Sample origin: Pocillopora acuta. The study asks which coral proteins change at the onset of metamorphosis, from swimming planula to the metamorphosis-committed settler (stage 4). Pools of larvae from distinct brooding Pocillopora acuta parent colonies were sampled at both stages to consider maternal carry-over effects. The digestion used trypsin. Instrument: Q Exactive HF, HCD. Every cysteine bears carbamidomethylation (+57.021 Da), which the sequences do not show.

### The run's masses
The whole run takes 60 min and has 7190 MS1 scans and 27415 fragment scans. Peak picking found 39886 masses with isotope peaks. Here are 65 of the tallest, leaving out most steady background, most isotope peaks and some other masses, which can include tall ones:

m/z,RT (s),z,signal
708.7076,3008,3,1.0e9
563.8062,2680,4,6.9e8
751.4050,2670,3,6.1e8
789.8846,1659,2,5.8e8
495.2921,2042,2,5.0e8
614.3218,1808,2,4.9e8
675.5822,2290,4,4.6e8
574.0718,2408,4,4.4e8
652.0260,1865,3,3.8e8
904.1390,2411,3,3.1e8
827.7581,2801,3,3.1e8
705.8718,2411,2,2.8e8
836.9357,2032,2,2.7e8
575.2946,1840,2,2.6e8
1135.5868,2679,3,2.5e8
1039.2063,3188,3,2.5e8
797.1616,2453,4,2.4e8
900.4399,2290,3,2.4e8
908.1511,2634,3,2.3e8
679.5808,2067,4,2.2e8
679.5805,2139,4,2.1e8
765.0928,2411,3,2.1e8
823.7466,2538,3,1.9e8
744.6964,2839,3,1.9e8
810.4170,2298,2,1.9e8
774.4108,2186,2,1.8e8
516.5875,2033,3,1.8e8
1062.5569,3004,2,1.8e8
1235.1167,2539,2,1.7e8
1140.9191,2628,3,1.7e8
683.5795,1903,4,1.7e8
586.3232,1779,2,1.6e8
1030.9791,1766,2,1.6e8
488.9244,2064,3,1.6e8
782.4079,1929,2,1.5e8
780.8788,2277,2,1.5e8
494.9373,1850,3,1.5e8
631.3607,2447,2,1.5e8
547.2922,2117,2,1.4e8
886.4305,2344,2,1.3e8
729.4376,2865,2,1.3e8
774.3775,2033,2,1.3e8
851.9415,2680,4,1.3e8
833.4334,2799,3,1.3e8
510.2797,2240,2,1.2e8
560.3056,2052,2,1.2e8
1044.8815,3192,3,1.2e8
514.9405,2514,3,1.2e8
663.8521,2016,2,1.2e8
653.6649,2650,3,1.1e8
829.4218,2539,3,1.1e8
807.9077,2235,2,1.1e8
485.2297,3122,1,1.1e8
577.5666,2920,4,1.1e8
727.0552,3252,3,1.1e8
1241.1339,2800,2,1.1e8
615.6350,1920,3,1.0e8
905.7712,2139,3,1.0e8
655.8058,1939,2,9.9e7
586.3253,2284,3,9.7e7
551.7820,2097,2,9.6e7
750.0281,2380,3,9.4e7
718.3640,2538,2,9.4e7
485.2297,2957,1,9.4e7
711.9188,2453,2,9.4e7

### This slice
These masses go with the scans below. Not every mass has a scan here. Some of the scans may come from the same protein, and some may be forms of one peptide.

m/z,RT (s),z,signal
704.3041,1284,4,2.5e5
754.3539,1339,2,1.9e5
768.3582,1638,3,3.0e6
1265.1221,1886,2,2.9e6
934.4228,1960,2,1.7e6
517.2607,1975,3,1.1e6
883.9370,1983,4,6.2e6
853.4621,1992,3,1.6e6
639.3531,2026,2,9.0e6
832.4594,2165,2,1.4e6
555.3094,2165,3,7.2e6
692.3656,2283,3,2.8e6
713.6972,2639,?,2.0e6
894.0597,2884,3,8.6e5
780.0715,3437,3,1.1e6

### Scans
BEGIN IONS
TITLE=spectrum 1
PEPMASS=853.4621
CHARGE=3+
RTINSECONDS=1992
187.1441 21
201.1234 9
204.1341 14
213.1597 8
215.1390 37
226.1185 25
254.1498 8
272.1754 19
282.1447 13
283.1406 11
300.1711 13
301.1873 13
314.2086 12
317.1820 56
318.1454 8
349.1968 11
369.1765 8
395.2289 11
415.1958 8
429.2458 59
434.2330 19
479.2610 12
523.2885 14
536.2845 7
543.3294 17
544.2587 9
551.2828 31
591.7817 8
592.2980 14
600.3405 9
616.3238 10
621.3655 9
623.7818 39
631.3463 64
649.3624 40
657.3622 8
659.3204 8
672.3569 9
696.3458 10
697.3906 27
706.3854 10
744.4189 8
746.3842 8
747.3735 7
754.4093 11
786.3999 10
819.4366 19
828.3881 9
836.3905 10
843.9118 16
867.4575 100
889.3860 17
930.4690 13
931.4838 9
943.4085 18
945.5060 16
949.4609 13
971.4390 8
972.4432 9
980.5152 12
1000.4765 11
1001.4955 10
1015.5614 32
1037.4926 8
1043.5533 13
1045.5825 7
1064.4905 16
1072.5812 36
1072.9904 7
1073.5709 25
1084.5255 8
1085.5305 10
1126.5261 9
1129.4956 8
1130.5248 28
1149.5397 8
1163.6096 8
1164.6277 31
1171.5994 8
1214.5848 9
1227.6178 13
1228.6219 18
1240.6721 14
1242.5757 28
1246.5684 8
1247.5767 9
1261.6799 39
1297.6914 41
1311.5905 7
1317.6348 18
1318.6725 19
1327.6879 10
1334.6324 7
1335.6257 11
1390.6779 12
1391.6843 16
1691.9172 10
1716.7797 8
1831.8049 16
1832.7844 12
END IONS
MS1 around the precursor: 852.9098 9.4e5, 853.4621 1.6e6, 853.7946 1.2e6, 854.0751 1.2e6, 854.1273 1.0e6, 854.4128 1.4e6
Best hit: GPAGPVGLP[Oxidation]GPVGPAGPP[Oxidation]ALP[Oxidation]GPP[Oxidation]GIP[Oxidation]GK, probability 70%
Source protein: Uncharacterized protein (PMEA_00027656, A0AAU9XP74, Pocillopora meandrina), if the peptide is right
Peak identities:
| m/z | ion |
|---|---|
| 204.1341 | y_2 |
| 317.1820 | y_3 |
| 600.3405 | y_6 |
| 697.3906 | y_7 |
| 349.1968 | y_7^2 |
| 754.4093 | y_8 |
| 867.4575 | y_9 |
| 434.2330 | y_9^2 |
| 1164.6277 | y_12 |
| 1261.6799 | y_13 |
| 631.3463 | y_13^2 |
| 226.1185 | b_3 |
| 283.1406 | b_4 |
| 479.2610 | b_6 |
| 536.2845 | b_7 |
| 649.3624 | b_8 |
| 819.4366 | b_10 |
| 1015.5614 | b_12 |
| 1072.5812 | b_13 |
| 1240.6721 | b_15 |
| 1297.6914 | b_16 |
| 1691.9172 | b_20 |
| 254.1498 | internal GPV |
| 282.1447 | internal PP[Oxidation]A |
| 395.2289 | internal PP[Oxidation]AL |
| 551.2828 | internal P[Oxidation]GPP[Oxidation]GI |

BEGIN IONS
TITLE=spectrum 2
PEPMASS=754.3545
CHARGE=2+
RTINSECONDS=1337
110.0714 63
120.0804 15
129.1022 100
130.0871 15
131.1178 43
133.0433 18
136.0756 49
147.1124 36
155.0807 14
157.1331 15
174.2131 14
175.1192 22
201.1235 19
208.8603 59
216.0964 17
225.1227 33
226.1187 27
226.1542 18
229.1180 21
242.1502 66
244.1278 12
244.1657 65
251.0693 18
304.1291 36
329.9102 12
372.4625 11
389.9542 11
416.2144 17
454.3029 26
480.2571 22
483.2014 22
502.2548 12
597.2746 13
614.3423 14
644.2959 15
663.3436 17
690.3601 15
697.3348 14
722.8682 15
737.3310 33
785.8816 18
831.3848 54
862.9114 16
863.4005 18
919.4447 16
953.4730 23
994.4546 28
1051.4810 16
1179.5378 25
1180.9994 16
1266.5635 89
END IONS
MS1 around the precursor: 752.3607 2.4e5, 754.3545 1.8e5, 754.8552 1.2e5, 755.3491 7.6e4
Best hit: LQSGQYGCCPLPK, probability 99%
Source protein: Granulins domain-containing protein (PMEA_00012568, A0AAU9WWD3, Pocillopora meandrina)
Peak identities:
| m/z | ion |
|---|---|
| 147.1124 | y_1 |
| 244.1657 | y_2 |
| 454.3029 | y_4 |
| 831.3848 | y_7 |
| 994.4546 | y_8 |
| 1179.5378 | y_10 |
| 1266.5635 | y_11 |
| 242.1502 | b_2 |
| 129.1022 | y_1-H2O |
| 130.0871 | y_1-NH3 |
| 226.1542 | y_2-H2O |
| 225.1227 | b_2-NH3 |
| 133.0433 | C(cam) immonium |
| 136.0756 | Y immonium |

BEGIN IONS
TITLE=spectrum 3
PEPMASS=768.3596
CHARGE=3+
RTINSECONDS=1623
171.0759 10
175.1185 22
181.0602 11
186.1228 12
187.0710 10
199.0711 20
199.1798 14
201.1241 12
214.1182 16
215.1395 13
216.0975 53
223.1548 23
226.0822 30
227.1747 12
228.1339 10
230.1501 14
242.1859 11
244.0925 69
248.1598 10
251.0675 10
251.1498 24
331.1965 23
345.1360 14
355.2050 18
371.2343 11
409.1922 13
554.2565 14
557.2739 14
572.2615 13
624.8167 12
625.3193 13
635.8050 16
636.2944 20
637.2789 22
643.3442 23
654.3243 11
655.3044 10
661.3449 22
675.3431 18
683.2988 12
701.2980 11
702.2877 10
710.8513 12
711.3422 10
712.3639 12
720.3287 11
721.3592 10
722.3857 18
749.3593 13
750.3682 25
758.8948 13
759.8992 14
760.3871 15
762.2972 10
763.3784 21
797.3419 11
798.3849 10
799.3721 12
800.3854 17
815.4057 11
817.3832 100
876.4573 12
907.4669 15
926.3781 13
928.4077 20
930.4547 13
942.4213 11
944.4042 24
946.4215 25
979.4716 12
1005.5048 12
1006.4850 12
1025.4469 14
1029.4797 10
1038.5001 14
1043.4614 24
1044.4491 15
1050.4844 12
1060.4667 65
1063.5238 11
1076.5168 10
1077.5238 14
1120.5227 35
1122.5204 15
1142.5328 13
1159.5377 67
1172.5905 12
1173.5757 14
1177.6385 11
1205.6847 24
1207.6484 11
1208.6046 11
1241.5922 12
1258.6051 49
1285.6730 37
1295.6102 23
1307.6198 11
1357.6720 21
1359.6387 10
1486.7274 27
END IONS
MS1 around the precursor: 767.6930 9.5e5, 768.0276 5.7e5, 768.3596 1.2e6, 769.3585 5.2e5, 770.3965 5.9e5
Best hit: NETGGGEGIEVVVNEPYSDHAK via the M+2 peak, probability 99%
Source protein: Phosphatidylinositol transfer protein N-terminal domain-containing protein (pdam_00010693, A0A3M6T6X0, Pocillopora damicornis)
Peak identities:
| m/z | ion |
|---|---|
| 355.2050 | y_3 |
| 557.2739 | y_5 |
| 720.3287 | y_6 |
| 817.3832 | y_7 |
| 409.1922 | y_7^2 |
| 946.4215 | y_8 |
| 1060.4667 | y_9 |
| 1159.5377 | y_10 |
| 1258.6051 | y_11 |
| 1357.6720 | y_12 |
| 1486.7274 | y_13 |
| 1029.4797 | y_20^2 |
| 244.0925 | b_2 |
| 345.1360 | b_3 |
| 944.4042 | b_10 |
| 1043.4614 | b_11 |
| 1142.5328 | b_12 |
| 1241.5922 | b_13 |
| 201.1241 | y_2-NH3 |
| 799.3721 | y_7-H2O |
| 928.4077 | y_8-H2O |
| 226.0822 | b_2-H2O |
| 797.3419 | b_9-H2O |
| 926.3781 | b_10-H2O |
| 1025.4469 | b_11-H2O |
| 216.0975 | a_2 |
| 186.1228 | internal VN-CO |
| 187.0710 | internal GE |
| 214.1182 | internal VN |

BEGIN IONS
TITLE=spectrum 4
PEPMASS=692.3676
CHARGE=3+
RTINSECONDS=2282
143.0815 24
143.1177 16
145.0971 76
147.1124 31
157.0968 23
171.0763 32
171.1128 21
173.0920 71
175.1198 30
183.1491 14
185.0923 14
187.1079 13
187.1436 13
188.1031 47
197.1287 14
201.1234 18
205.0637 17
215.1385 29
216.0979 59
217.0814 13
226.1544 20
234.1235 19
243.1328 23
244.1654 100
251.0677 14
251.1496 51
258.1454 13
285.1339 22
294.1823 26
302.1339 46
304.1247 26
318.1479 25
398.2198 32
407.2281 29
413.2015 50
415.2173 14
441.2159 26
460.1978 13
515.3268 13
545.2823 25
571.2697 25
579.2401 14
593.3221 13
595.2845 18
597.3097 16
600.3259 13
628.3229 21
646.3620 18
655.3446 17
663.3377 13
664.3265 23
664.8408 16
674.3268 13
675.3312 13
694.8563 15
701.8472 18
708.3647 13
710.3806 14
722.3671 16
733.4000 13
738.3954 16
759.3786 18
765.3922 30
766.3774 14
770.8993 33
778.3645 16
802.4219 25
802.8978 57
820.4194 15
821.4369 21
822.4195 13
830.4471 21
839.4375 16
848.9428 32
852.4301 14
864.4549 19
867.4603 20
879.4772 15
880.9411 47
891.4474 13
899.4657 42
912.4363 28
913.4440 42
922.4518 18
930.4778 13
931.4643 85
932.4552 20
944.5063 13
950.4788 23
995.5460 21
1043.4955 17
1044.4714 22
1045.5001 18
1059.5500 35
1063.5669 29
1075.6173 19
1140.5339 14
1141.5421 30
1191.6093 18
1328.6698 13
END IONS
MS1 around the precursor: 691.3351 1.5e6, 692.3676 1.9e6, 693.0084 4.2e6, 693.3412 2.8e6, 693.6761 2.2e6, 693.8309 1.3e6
Best hit: TAELLAFHQIEVESVYPK via the M+1 peak, probability 99%
Source protein: Probable glycerol kinase (PMEA_00008545, A0AAU9WNN9, Pocillopora meandrina)
Peak identities:
| m/z | ion |
|---|---|
| 147.1124 | y_1 |
| 244.1654 | y_2 |
| 407.2281 | y_3 |
| 593.3221 | y_5 |
| 722.3671 | y_6 |
| 821.4369 | y_7 |
| 950.4788 | y_8 |
| 1063.5669 | y_9 |
| 1191.6093 | y_10 |
| 1328.6698 | y_11 |
| 664.8408 | y_11^2 |
| 830.4471 | y_14^2 |
| 173.0920 | b_2 |
| 302.1339 | b_3 |
| 415.2173 | b_4 |
| 226.1544 | y_2-H2O |
| 932.4552 | y_8-H2O |
| 765.3922 | y_13-NH3^2 |
| 145.0971 | a_2 |

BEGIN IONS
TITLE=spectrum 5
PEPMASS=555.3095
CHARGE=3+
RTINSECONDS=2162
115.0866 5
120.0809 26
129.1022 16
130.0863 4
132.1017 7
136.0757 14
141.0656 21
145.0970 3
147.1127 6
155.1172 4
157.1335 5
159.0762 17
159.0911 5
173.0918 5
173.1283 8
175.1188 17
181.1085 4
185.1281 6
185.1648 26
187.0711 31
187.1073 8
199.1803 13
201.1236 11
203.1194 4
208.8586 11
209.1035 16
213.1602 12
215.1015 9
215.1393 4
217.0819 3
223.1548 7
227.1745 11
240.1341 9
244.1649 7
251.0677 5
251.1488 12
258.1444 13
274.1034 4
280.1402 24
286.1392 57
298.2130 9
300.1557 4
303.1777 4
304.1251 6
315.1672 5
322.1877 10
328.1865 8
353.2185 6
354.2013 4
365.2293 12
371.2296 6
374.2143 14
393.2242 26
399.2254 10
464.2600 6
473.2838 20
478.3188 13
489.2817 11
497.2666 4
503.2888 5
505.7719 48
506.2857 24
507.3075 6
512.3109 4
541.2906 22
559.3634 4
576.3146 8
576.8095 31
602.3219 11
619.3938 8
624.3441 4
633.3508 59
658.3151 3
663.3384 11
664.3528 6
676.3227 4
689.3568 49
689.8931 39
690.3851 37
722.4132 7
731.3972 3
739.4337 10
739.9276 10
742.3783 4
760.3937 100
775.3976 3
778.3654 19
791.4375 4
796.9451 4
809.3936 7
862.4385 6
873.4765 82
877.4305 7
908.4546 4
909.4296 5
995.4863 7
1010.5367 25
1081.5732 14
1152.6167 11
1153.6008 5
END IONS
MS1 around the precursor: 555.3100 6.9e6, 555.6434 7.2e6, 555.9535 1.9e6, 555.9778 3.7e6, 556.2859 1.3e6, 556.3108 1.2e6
Best hit: ADVLLAAHLASEVAQR, probability 99%
Source protein: Peptidase M24 domain-containing protein (PMEA_00015435, A0AAU9X2C8, Pocillopora meandrina)
Peak identities:
| m/z | ion |
|---|---|
| 175.1188 | y_1 |
| 303.1777 | y_2 |
| 374.2143 | y_3 |
| 473.2838 | y_4 |
| 602.3219 | y_5 |
| 689.3568 | y_6 |
| 760.3937 | y_7 |
| 873.4765 | y_8 |
| 1010.5367 | y_9 |
| 505.7719 | y_9^2 |
| 1081.5732 | y_10 |
| 541.2906 | y_10^2 |
| 1152.6167 | y_11 |
| 576.8095 | y_11^2 |
| 633.3508 | y_12^2 |
| 689.8931 | y_13^2 |
| 739.4337 | y_14^2 |
| 796.9451 | y_15^2 |
| 187.0711 | b_2 |
| 286.1392 | b_3 |
| 399.2254 | b_4 |
| 512.3109 | b_5 |
| 791.4375 | b_8 |
| 742.3783 | y_7-H2O |
| 624.3441 | y_12-H2O^2 |
| 159.0762 | a_2 |
| 258.1444 | a_3 |
| 371.2296 | a_4 |
| 157.1335 | internal LA-CO |
| 181.1085 | internal AH-CO |
| 185.1281 | internal LA |
| 185.1648 | internal VL-CO |
| 187.1073 | internal DV-CO |
| 199.1803 | internal LL-CO |
| 209.1035 | internal AH |
| 213.1602 | internal VL |
| 215.1015 | internal DV |
| 217.0819 | internal SE |
| 223.1548 | internal HL-CO |
| 227.1745 | internal LL |
| 251.1488 | internal HL |
| 280.1402 | internal AAH |
| 298.2130 | internal LLA |
| 300.1557 | internal EVA |
| 322.1877 | internal AHL |
| 328.1865 | internal DVL |
| 393.2242 | internal LAAH |

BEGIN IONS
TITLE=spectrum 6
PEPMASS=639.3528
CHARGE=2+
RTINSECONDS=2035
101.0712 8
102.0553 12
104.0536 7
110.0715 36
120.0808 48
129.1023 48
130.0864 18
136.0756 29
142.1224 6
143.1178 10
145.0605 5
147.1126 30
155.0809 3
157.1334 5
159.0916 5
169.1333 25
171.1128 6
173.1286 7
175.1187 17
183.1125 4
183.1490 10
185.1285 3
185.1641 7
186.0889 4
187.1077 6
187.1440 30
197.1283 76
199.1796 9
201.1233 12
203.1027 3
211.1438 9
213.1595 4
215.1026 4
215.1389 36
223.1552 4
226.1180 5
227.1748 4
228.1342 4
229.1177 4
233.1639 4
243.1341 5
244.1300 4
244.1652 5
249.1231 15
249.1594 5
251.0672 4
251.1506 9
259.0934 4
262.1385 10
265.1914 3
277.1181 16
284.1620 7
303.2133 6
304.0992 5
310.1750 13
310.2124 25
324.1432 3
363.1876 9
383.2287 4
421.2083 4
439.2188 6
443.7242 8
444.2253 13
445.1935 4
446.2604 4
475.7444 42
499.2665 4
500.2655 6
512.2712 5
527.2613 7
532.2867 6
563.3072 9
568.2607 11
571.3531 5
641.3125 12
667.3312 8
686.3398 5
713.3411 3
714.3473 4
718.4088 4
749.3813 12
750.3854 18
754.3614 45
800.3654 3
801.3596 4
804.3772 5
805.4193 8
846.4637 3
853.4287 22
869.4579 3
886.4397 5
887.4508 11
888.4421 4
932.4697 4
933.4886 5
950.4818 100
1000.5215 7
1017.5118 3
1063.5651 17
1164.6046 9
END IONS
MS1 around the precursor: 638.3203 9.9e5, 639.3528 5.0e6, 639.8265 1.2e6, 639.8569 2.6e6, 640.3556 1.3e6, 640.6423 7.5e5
Best hit: ITLPVSVEEYK, probability 99%
Source protein: Phosphatidylinositol transfer protein N-terminal domain-containing protein (pdam_00010693, A0A3M6T6X0, Pocillopora damicornis)
Peak identities:
| m/z | ion |
|---|---|
| 147.1126 | y_1 |
| 310.1750 | y_2 |
| 439.2188 | y_3 |
| 568.2607 | y_4 |
| 667.3312 | y_5 |
| 754.3614 | y_6 |
| 853.4287 | y_7 |
| 950.4818 | y_8 |
| 475.7444 | y_8^2 |
| 1063.5651 | y_9 |
| 532.2867 | y_9^2 |
| 1164.6046 | y_10 |
| 215.1389 | b_2 |
| 129.1023 | y_1-H2O |
| 130.0864 | y_1-NH3 |
| 421.2083 | y_3-H2O |
| 932.4697 | y_8-H2O |
| 197.1283 | b_2-H2O |
| 310.2124 | b_3-H2O |
| 187.1440 | a_2 |
| 183.1490 | internal LP-CO |
| 187.1077 | internal VS |
| 201.1233 | internal VE-CO |
| 211.1438 | internal LP |
| 229.1177 | internal VE |
| 259.0934 | internal EE |
| 284.1620 | internal PVS |
| 383.2287 | internal PVSV |
| 445.1935 | internal SVEE |
| 512.2712 | internal PVSVE |
| 641.3125 | internal PVSVEE |
| 102.0553 | E immonium |
| 136.0756 | Y immonium |

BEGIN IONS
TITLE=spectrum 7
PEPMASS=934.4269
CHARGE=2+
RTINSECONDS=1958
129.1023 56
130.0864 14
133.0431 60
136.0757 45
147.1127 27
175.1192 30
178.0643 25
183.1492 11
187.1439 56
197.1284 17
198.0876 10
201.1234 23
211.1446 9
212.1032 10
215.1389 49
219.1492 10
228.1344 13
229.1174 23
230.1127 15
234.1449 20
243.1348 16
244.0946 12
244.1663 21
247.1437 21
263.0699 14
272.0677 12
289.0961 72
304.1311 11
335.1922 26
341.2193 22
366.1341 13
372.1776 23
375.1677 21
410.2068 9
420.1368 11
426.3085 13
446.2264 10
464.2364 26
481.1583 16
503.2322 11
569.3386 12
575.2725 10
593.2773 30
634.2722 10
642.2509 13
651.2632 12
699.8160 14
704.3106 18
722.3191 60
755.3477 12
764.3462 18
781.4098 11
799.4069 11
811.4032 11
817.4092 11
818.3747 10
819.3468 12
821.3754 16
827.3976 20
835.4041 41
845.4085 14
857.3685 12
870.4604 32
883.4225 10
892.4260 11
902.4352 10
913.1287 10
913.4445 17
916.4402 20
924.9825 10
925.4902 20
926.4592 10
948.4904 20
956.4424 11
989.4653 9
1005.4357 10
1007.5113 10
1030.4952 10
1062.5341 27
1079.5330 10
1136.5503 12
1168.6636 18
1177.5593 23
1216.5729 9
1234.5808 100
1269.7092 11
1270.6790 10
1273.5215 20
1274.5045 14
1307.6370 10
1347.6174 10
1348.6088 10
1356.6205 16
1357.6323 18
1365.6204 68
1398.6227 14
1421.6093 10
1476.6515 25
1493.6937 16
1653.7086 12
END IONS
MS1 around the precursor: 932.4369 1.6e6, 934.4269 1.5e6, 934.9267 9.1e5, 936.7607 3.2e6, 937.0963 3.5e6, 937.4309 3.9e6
Best hit: TLCQMGDNLIEEETSK, probability 99%
Source protein: Peptidase M24 domain-containing protein (PMEA_00015435, A0AAU9X2C8, Pocillopora meandrina)
Peak identities:
| m/z | ion |
|---|---|
| 147.1127 | y_1 |
| 234.1449 | y_2 |
| 335.1922 | y_3 |
| 464.2364 | y_4 |
| 593.2773 | y_5 |
| 722.3191 | y_6 |
| 835.4041 | y_7 |
| 948.4904 | y_8 |
| 1062.5341 | y_9 |
| 1177.5593 | y_10 |
| 1234.5808 | y_11 |
| 1365.6204 | y_12 |
| 1653.7086 | y_14 |
| 215.1389 | b_2 |
| 375.1677 | b_3 |
| 503.2322 | b_4 |
| 634.2722 | b_5 |
| 129.1023 | y_1-H2O |
| 130.0864 | y_1-NH3 |
| 446.2264 | y_4-H2O |
| 575.2725 | y_5-H2O |
| 704.3106 | y_6-H2O |
| 818.3747 | y_7-NH3 |
| 1216.5729 | y_11-H2O |
| 1347.6174 | y_12-H2O |
| 1476.6515 | y_13-NH3 |
| 197.1284 | b_2-H2O |
| 187.1439 | a_2 |
| 228.1344 | internal NL |
| 243.1348 | internal IE |
| 289.0961 | internal CQ |
| 341.2193 | internal NLI |
| 372.1776 | internal IEE |
| 420.1368 | internal CQM |
| 133.0431 | C(cam) immonium |

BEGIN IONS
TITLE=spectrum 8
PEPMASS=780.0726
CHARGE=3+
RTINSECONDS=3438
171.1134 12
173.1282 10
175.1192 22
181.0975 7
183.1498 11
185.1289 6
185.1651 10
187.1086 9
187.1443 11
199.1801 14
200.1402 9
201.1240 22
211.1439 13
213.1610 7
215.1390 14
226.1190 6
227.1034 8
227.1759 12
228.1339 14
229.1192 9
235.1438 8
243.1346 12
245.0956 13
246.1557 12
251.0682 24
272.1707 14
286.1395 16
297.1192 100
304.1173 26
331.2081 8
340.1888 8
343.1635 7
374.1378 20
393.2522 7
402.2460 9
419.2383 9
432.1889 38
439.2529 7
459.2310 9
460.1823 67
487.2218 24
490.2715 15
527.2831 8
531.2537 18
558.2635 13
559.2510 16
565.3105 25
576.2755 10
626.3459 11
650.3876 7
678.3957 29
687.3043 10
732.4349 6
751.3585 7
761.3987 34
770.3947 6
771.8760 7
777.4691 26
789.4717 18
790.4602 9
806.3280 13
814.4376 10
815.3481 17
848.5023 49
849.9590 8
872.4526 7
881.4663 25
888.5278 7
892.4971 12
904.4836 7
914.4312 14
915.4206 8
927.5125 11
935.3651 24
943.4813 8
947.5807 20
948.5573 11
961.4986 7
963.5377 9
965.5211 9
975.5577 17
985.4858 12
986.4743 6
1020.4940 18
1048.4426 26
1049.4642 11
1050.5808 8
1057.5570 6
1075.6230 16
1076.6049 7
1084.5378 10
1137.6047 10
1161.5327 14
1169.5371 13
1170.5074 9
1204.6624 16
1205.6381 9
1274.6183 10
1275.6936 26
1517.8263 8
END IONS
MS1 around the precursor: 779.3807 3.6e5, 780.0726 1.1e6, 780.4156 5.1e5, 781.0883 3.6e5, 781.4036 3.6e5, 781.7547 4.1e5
Best hit: AVDVGAIPELVLLLEDDNTDAR, probability 99%
Source protein: Condensin complex subunit 1 C-terminal domain-containing protein (pdam_00015118, A0A3M6U231, Pocillopora damicornis)
Peak identities:
| m/z | ion |
|---|---|
| 175.1192 | y_1 |
| 246.1557 | y_2 |
| 181.0975 | y_3^2 |
| 576.2755 | y_5 |
| 806.3280 | y_7 |
| 935.3651 | y_8 |
| 1048.4426 | y_9 |
| 1161.5327 | y_10 |
| 1274.6183 | y_11 |
| 1084.5378 | y_20^2 |
| 171.1134 | b_2 |
| 286.1395 | b_3 |
| 626.3459 | b_7 |
| 965.5211 | b_10 |
| 558.2635 | y_5-H2O |
| 559.2510 | y_5-NH3 |
| 904.4836 | y_16-H2O^2 |
Apparently also in the isolation window: QGQYVPM[Oxidation]EIAEQVAVIYAGVR, 3+, precursor 779.74. Ions: y_3 331.2081, y_4 402.2460, y_5 565.3105, y_6 678.3957, y_8 848.5023, y_10 1075.6230, y_11 1204.6624, y_14 1517.8263

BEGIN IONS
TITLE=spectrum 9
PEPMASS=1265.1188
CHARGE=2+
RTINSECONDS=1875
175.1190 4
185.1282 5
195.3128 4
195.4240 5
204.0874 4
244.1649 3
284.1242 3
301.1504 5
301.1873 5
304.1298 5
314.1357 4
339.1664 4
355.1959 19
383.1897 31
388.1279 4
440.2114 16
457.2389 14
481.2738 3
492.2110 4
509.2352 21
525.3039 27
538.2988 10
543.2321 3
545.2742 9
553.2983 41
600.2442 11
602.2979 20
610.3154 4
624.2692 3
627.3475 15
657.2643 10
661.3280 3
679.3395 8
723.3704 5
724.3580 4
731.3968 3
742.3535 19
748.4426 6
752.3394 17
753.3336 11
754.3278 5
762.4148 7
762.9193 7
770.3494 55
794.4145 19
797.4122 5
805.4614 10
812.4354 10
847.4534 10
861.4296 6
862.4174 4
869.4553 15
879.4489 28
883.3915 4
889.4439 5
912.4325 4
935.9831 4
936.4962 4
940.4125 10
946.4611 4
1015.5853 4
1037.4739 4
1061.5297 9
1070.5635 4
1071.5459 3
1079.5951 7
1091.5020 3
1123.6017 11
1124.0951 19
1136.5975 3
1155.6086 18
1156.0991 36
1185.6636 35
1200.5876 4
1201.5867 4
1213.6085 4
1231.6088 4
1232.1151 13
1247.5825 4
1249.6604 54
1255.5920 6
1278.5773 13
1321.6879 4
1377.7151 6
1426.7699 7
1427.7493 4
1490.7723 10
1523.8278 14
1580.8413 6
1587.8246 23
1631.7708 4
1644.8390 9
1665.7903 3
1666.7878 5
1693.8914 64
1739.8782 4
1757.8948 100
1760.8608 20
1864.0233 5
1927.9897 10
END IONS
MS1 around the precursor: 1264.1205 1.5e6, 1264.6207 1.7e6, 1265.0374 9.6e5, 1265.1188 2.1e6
Best hit: GCP[Oxidation]GP[Oxidation]VGLP[Oxidation]GPP[Oxidation]GAP[Oxidation]GPLGP[Oxidation]VGPM[Oxidation]GPK, probability 20% or GCP[Oxidation]GP[Oxidation]VGLP[Oxidation]GPP[Oxidation]GAP[Oxidation]GP[Oxidation]LGPVGPM[Oxidation]GPK, probability 20%
Same sequence; the site is what is uncertain.
Source protein: Uncharacterized protein (PMEA_00027656, A0AAU9XP74, Pocillopora meandrina), if the peptide is right
Peak identities under the best match:
| m/z | ion |
|---|---|
| 244.1649 | y_2 |
| 301.1873 | y_3 |
| 545.2742 | y_5 |
| 602.2979 | y_6 |
| 1071.5459 | y_23^2 |
| 388.1279 | b_4 |
| 600.2442 | b_6 |
| 657.2643 | b_7 |
| 770.3494 | b_8 |
| 883.3915 | b_9 |
| 940.4125 | b_10 |
| 1037.4739 | b_11 |
| 1278.5773 | b_14 |
| 481.2738 | y_5-CH4SO |
| 538.2988 | y_6-CH4SO |
| 752.3394 | b_8-H2O |
| 742.3535 | a_8 |

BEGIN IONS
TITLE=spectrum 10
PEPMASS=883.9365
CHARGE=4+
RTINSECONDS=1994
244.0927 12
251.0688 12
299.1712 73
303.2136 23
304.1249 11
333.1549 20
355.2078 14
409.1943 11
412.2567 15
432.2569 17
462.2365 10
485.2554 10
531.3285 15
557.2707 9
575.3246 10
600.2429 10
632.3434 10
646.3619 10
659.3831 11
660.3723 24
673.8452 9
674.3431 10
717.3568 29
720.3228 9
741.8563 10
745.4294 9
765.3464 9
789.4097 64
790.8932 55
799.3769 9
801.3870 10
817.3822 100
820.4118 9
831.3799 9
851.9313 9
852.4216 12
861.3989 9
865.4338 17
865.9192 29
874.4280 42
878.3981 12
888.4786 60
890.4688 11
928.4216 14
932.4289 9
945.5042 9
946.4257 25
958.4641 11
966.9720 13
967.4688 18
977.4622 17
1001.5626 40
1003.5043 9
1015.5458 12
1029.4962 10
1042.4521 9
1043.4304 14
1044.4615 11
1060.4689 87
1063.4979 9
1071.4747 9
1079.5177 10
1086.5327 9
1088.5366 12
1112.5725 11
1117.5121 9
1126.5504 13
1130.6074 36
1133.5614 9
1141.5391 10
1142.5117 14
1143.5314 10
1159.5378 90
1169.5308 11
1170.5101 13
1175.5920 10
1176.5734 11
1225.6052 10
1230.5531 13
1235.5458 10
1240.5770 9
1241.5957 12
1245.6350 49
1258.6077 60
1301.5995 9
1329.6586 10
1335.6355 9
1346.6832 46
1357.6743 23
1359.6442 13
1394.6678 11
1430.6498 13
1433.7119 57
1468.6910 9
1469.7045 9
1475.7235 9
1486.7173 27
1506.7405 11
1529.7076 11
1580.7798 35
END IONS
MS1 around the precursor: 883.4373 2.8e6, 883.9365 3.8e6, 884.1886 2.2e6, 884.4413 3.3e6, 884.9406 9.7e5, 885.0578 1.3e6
Best hit: IGQLYAVAEASKN[Deamidated]ETGGGEGIEVVVNEPYSDHAK, probability 50% or IGQLYAVAEASKNETGGGEGIEVVVNEPYSDHAK via the M+1 peak, probability 45%
Either deamidation, or the instrument picked a heavier isotope.
Source protein: Phosphatidylinositol transfer protein N-terminal domain-containing protein (pdam_00010693, A0A3M6T6X0, Pocillopora damicornis)
Peak identities under the best match:
| m/z | ion |
|---|---|
| 355.2078 | y_3 |
| 557.2707 | y_5 |
| 720.3228 | y_6 |
| 817.3822 | y_7 |
| 409.1943 | y_7^2 |
| 946.4257 | y_8 |
| 1060.4689 | y_9 |
| 1159.5378 | y_10 |
| 1258.6077 | y_11 |
| 1357.6743 | y_12 |
| 1486.7173 | y_13 |
| 1029.4962 | y_20^2 |
| 1394.6678 | y_27^2 |
| 299.1712 | b_3 |
| 412.2567 | b_4 |
| 575.3246 | b_5 |
| 646.3619 | b_6 |
| 745.4294 | b_7 |
| 945.5042 | b_9 |
| 1346.6832 | b_13 |
| 673.8452 | b_13^2 |
| 1475.7235 | b_14 |
| 874.4280 | b_18^2 |
| 967.4688 | b_20^2 |
| 1088.5366 | b_22^2 |
| 799.3769 | y_7-H2O |
| 928.4216 | y_8-H2O |
| 1042.4521 | y_9-H2O |
| 1043.4304 | y_9-NH3 |
| 1141.5391 | y_10-H2O |
| 1142.5117 | y_10-NH3 |
| 1240.5770 | y_11-H2O |
| 1241.5957 | y_11-NH3 |
| 1468.6910 | y_13-H2O |
| 1469.7045 | y_13-NH3 |
| 820.4118 | y_15-NH3^2 |
| 1086.5327 | b_11-NH3 |
| 1329.6586 | b_13-NH3 |
| 865.4338 | b_18-H2O^2 |
| 865.9192 | b_18-NH3^2 |
| 958.4641 | b_20-H2O^2 |
| 1079.5177 | b_22-H2O^2 |
| 1580.7798 | b_31-H2O^2 |
| 244.0927 | internal NE |
| 462.2365 | internal GQLY |
| 600.2429 | internal PYSDH |
| 674.3431 | b_13^2 isotope |

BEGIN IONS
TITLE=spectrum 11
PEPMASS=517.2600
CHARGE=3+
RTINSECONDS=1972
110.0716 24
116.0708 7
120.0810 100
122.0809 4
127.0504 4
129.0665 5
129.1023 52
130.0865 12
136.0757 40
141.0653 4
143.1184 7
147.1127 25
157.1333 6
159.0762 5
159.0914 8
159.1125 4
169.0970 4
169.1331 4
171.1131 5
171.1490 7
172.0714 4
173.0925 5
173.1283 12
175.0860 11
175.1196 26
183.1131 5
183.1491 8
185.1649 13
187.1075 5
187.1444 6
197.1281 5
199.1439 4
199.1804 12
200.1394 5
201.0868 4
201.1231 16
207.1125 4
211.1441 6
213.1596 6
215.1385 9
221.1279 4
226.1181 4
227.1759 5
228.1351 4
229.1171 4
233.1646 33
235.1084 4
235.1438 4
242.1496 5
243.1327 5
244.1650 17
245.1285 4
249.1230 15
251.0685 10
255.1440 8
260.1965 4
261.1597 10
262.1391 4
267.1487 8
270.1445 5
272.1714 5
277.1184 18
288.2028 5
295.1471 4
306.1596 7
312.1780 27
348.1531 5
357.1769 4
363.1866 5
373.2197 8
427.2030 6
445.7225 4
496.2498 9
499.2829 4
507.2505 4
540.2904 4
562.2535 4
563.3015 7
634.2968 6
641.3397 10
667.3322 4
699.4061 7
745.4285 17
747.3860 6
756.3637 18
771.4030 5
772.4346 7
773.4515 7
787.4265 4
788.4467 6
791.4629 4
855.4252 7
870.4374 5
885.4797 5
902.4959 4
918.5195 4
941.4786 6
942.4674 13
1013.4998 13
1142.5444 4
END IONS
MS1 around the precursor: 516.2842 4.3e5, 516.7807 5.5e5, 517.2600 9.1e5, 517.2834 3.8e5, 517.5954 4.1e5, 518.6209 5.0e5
Best hit: IFFEASVDTIDHR, probability 99%
Source protein: ZP domain-containing protein (pdam_00021200, A0A3M6TPZ9, Pocillopora damicornis)
Peak identities:
| m/z | ion |
|---|---|
| 175.1196 | y_1 |
| 312.1780 | y_2 |
| 427.2030 | y_3 |
| 540.2904 | y_4 |
| 641.3397 | y_5 |
| 756.3637 | y_6 |
| 855.4252 | y_7 |
| 942.4674 | y_8 |
| 1013.4998 | y_9 |
| 507.2505 | y_9^2 |
| 1142.5444 | y_10 |
| 261.1597 | b_2 |
| 295.1471 | y_2-NH3 |
| 262.1391 | y_4-NH3^2 |
| 233.1646 | a_2 |
| 348.1531 | internal FEA |
| 110.0716 | H immonium |
| 120.0810 | F immonium |

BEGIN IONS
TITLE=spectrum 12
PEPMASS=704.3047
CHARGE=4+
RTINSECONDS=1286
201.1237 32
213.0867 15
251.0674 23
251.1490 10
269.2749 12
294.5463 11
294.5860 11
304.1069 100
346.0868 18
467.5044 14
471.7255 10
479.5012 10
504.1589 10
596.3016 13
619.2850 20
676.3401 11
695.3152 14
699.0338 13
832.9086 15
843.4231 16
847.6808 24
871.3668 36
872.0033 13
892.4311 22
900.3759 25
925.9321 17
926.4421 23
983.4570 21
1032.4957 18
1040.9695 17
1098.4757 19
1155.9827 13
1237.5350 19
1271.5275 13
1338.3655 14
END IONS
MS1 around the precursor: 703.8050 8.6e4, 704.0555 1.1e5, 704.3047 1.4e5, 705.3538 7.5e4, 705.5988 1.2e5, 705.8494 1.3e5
Best hit: ISADDDDDDGEKEGLSEEEM[Oxidation]AELRK via the M+2 peak, probability 90%
Source protein: Kinesin-like protein 6 (PMEA_00012684, A0AAU9WUQ9, Pocillopora meandrina)
Peak identities:
| m/z | ion |
|---|---|
| 619.2850 | y_10^2 |
| 832.9086 | y_14^2 |
| 925.9321 | y_16^2 |
| 983.4570 | y_17^2 |
| 1040.9695 | y_18^2 |
| 1098.4757 | y_19^2 |
| 1155.9827 | y_20^2 |
| 847.6808 | y_22^3 |
| 871.3668 | y_23^3 |
| 900.3759 | y_24^3 |
| 201.1237 | b_2 |
| 346.0868 | internal DDD |
| 926.4421 | y_16^2 isotope |

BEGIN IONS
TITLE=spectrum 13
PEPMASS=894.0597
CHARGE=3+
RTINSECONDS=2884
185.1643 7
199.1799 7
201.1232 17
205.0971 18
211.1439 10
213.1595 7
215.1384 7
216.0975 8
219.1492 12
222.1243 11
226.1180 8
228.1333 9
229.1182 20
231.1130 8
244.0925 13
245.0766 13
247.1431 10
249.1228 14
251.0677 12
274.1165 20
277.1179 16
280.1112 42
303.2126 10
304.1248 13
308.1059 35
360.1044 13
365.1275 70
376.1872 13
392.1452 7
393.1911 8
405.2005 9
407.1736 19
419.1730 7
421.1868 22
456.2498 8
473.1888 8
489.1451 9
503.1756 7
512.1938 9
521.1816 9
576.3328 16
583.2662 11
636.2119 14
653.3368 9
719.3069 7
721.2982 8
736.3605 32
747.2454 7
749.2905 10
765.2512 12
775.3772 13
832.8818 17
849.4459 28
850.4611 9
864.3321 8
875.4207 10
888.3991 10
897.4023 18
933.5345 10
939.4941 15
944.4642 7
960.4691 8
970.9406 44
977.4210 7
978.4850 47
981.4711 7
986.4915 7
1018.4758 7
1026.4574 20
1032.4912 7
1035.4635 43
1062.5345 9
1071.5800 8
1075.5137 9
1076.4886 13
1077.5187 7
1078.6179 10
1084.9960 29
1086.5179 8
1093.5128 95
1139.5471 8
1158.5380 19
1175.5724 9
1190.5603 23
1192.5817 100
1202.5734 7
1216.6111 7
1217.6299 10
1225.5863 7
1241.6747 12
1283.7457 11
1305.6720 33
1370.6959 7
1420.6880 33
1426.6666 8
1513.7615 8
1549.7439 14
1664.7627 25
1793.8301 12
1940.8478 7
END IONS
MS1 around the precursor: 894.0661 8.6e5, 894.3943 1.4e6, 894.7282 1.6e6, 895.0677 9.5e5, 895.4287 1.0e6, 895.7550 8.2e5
Best hit: GFCFVEFEDEDIVDELCCLKR, probability 99%
Source protein: RRM domain-containing protein (pdam_00021297, A0A3M6V6D8, Pocillopora damicornis)
Peak identities:
| m/z | ion |
|---|---|
| 303.2126 | y_2 |
| 576.3328 | y_4 |
| 736.3605 | y_5 |
| 849.4459 | y_6 |
| 978.4850 | y_7 |
| 1093.5128 | y_8 |
| 1192.5817 | y_9 |
| 1305.6720 | y_10 |
| 653.3368 | y_10^2 |
| 1420.6880 | y_11 |
| 1549.7439 | y_12 |
| 775.3772 | y_12^2 |
| 1664.7627 | y_13 |
| 832.8818 | y_13^2 |
| 1793.8301 | y_14 |
| 897.4023 | y_14^2 |
| 1940.8478 | y_15 |
| 970.9406 | y_15^2 |
| 1035.4635 | y_16^2 |
| 1084.9960 | y_17^2 |
| 1158.5380 | y_18^2 |
| 205.0971 | b_2 |
| 365.1275 | b_3 |
| 512.1938 | b_4 |
| 960.4691 | y_7-H2O |
| 1075.5137 | y_8-H2O |
| 1076.4886 | y_8-NH3 |
| 1175.5724 | y_9-NH3 |
| 1026.4574 | y_16-H2O^2 |
| 888.3991 | precursor-NH3^3 |
| 185.1643 | internal IV-CO |
| 201.1232 | internal VE-CO |
| 213.1595 | internal IV |
| 219.1492 | internal FV-CO |
| 229.1182 | internal VE |
| 245.0766 | internal ED |
| 247.1431 | internal FV |
| 249.1228 | internal EF-CO |
| 277.1179 | internal EF |
| 280.1112 | internal FC-CO |
| 308.1059 | internal FC |
| 360.1044 | internal DED |
| 376.1872 | internal FVE |
| 392.1452 | internal FED |
| 407.1736 | internal CFV |
| 473.1888 | internal DEDI |
| 489.1451 | internal EDED |

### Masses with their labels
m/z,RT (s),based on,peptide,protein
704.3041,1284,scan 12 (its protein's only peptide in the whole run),ISADDDDDDGEKEGLSEEEM[Oxidation]AELRK via the M+2 peak,Kinesin-like protein 6 (A0AAU9WUQ9) (rests on one peptide)
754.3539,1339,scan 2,LQSGQYGCCPLPK,Granulins domain-containing protein (A0AAU9WWD3)
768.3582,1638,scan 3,NETGGGEGIEVVVNEPYSDHAK via the M+2 peak,Phosphatidylinositol transfer protein N-terminal domain-containing protein (A0A3M6T6X0)
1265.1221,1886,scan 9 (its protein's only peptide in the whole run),GCP[Oxidation]GP[Oxidation]VGLP[Oxidation]GPP[Oxidation]GAP[Oxidation]GPLGP[Oxidation]VGPM[Oxidation]GPK (only a guess),"Uncharacterized protein (A0AAU9XP74), if the peptide is right (rests on one peptide)"
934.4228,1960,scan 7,TLCQMGDNLIEEETSK,Peptidase M24 domain-containing protein (A0AAU9X2C8)
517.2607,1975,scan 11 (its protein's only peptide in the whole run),IFFEASVDTIDHR,ZP domain-containing protein (A0A3M6TPZ9) (rests on one peptide)
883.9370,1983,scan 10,IGQLYAVAEASKN[Deamidated]ETGGGEGIEVVVNEPYSDHAK (uncertain),Phosphatidylinositol transfer protein N-terminal domain-containing protein (A0A3M6T6X0)
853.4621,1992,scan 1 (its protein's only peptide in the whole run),GPAGPVGLP[Oxidation]GPVGPAGPP[Oxidation]ALP[Oxidation]GPP[Oxidation]GIP[Oxidation]GK (uncertain),"Uncharacterized protein (A0AAU9XP74), if the peptide is right (rests on one peptide)"
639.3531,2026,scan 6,ITLPVSVEEYK,Phosphatidylinositol transfer protein N-terminal domain-containing protein (A0A3M6T6X0)
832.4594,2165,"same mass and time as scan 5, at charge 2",ADVLLAAHLASEVAQR,Peptidase M24 domain-containing protein (A0AAU9X2C8)
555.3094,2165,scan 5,ADVLLAAHLASEVAQR,Peptidase M24 domain-containing protein (A0AAU9X2C8)
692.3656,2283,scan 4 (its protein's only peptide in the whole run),TAELLAFHQIEVESVYPK via the M+1 peak,Probable glycerol kinase (A0AAU9WNN9) (rests on one peptide)
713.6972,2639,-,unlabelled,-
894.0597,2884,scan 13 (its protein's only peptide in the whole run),GFCFVEFEDEDIVDELCCLKR,RRM domain-containing protein (A0A3M6V6D8) (rests on one peptide)
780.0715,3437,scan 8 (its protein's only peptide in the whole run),AVDVGAIPELVLLLEDDNTDAR,Condensin complex subunit 1 C-terminal domain-containing protein (A0A3M6U231) (rests on one peptide)

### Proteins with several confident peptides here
- Scans 3, 6 and 10: 3 peptides of Phosphatidylinositol transfer protein N-terminal domain-containing protein (pdam_00010693, A0A3M6T6X0, Pocillopora damicornis). These scans cover residues 8-52 of its 215 residues.
- Scans 5 and 7: 2 peptides of Peptidase M24 domain-containing protein (PMEA_00015435, A0AAU9X2C8, Pocillopora meandrina). These scans cover residues 51-66 and 144-159 of its 386 residues.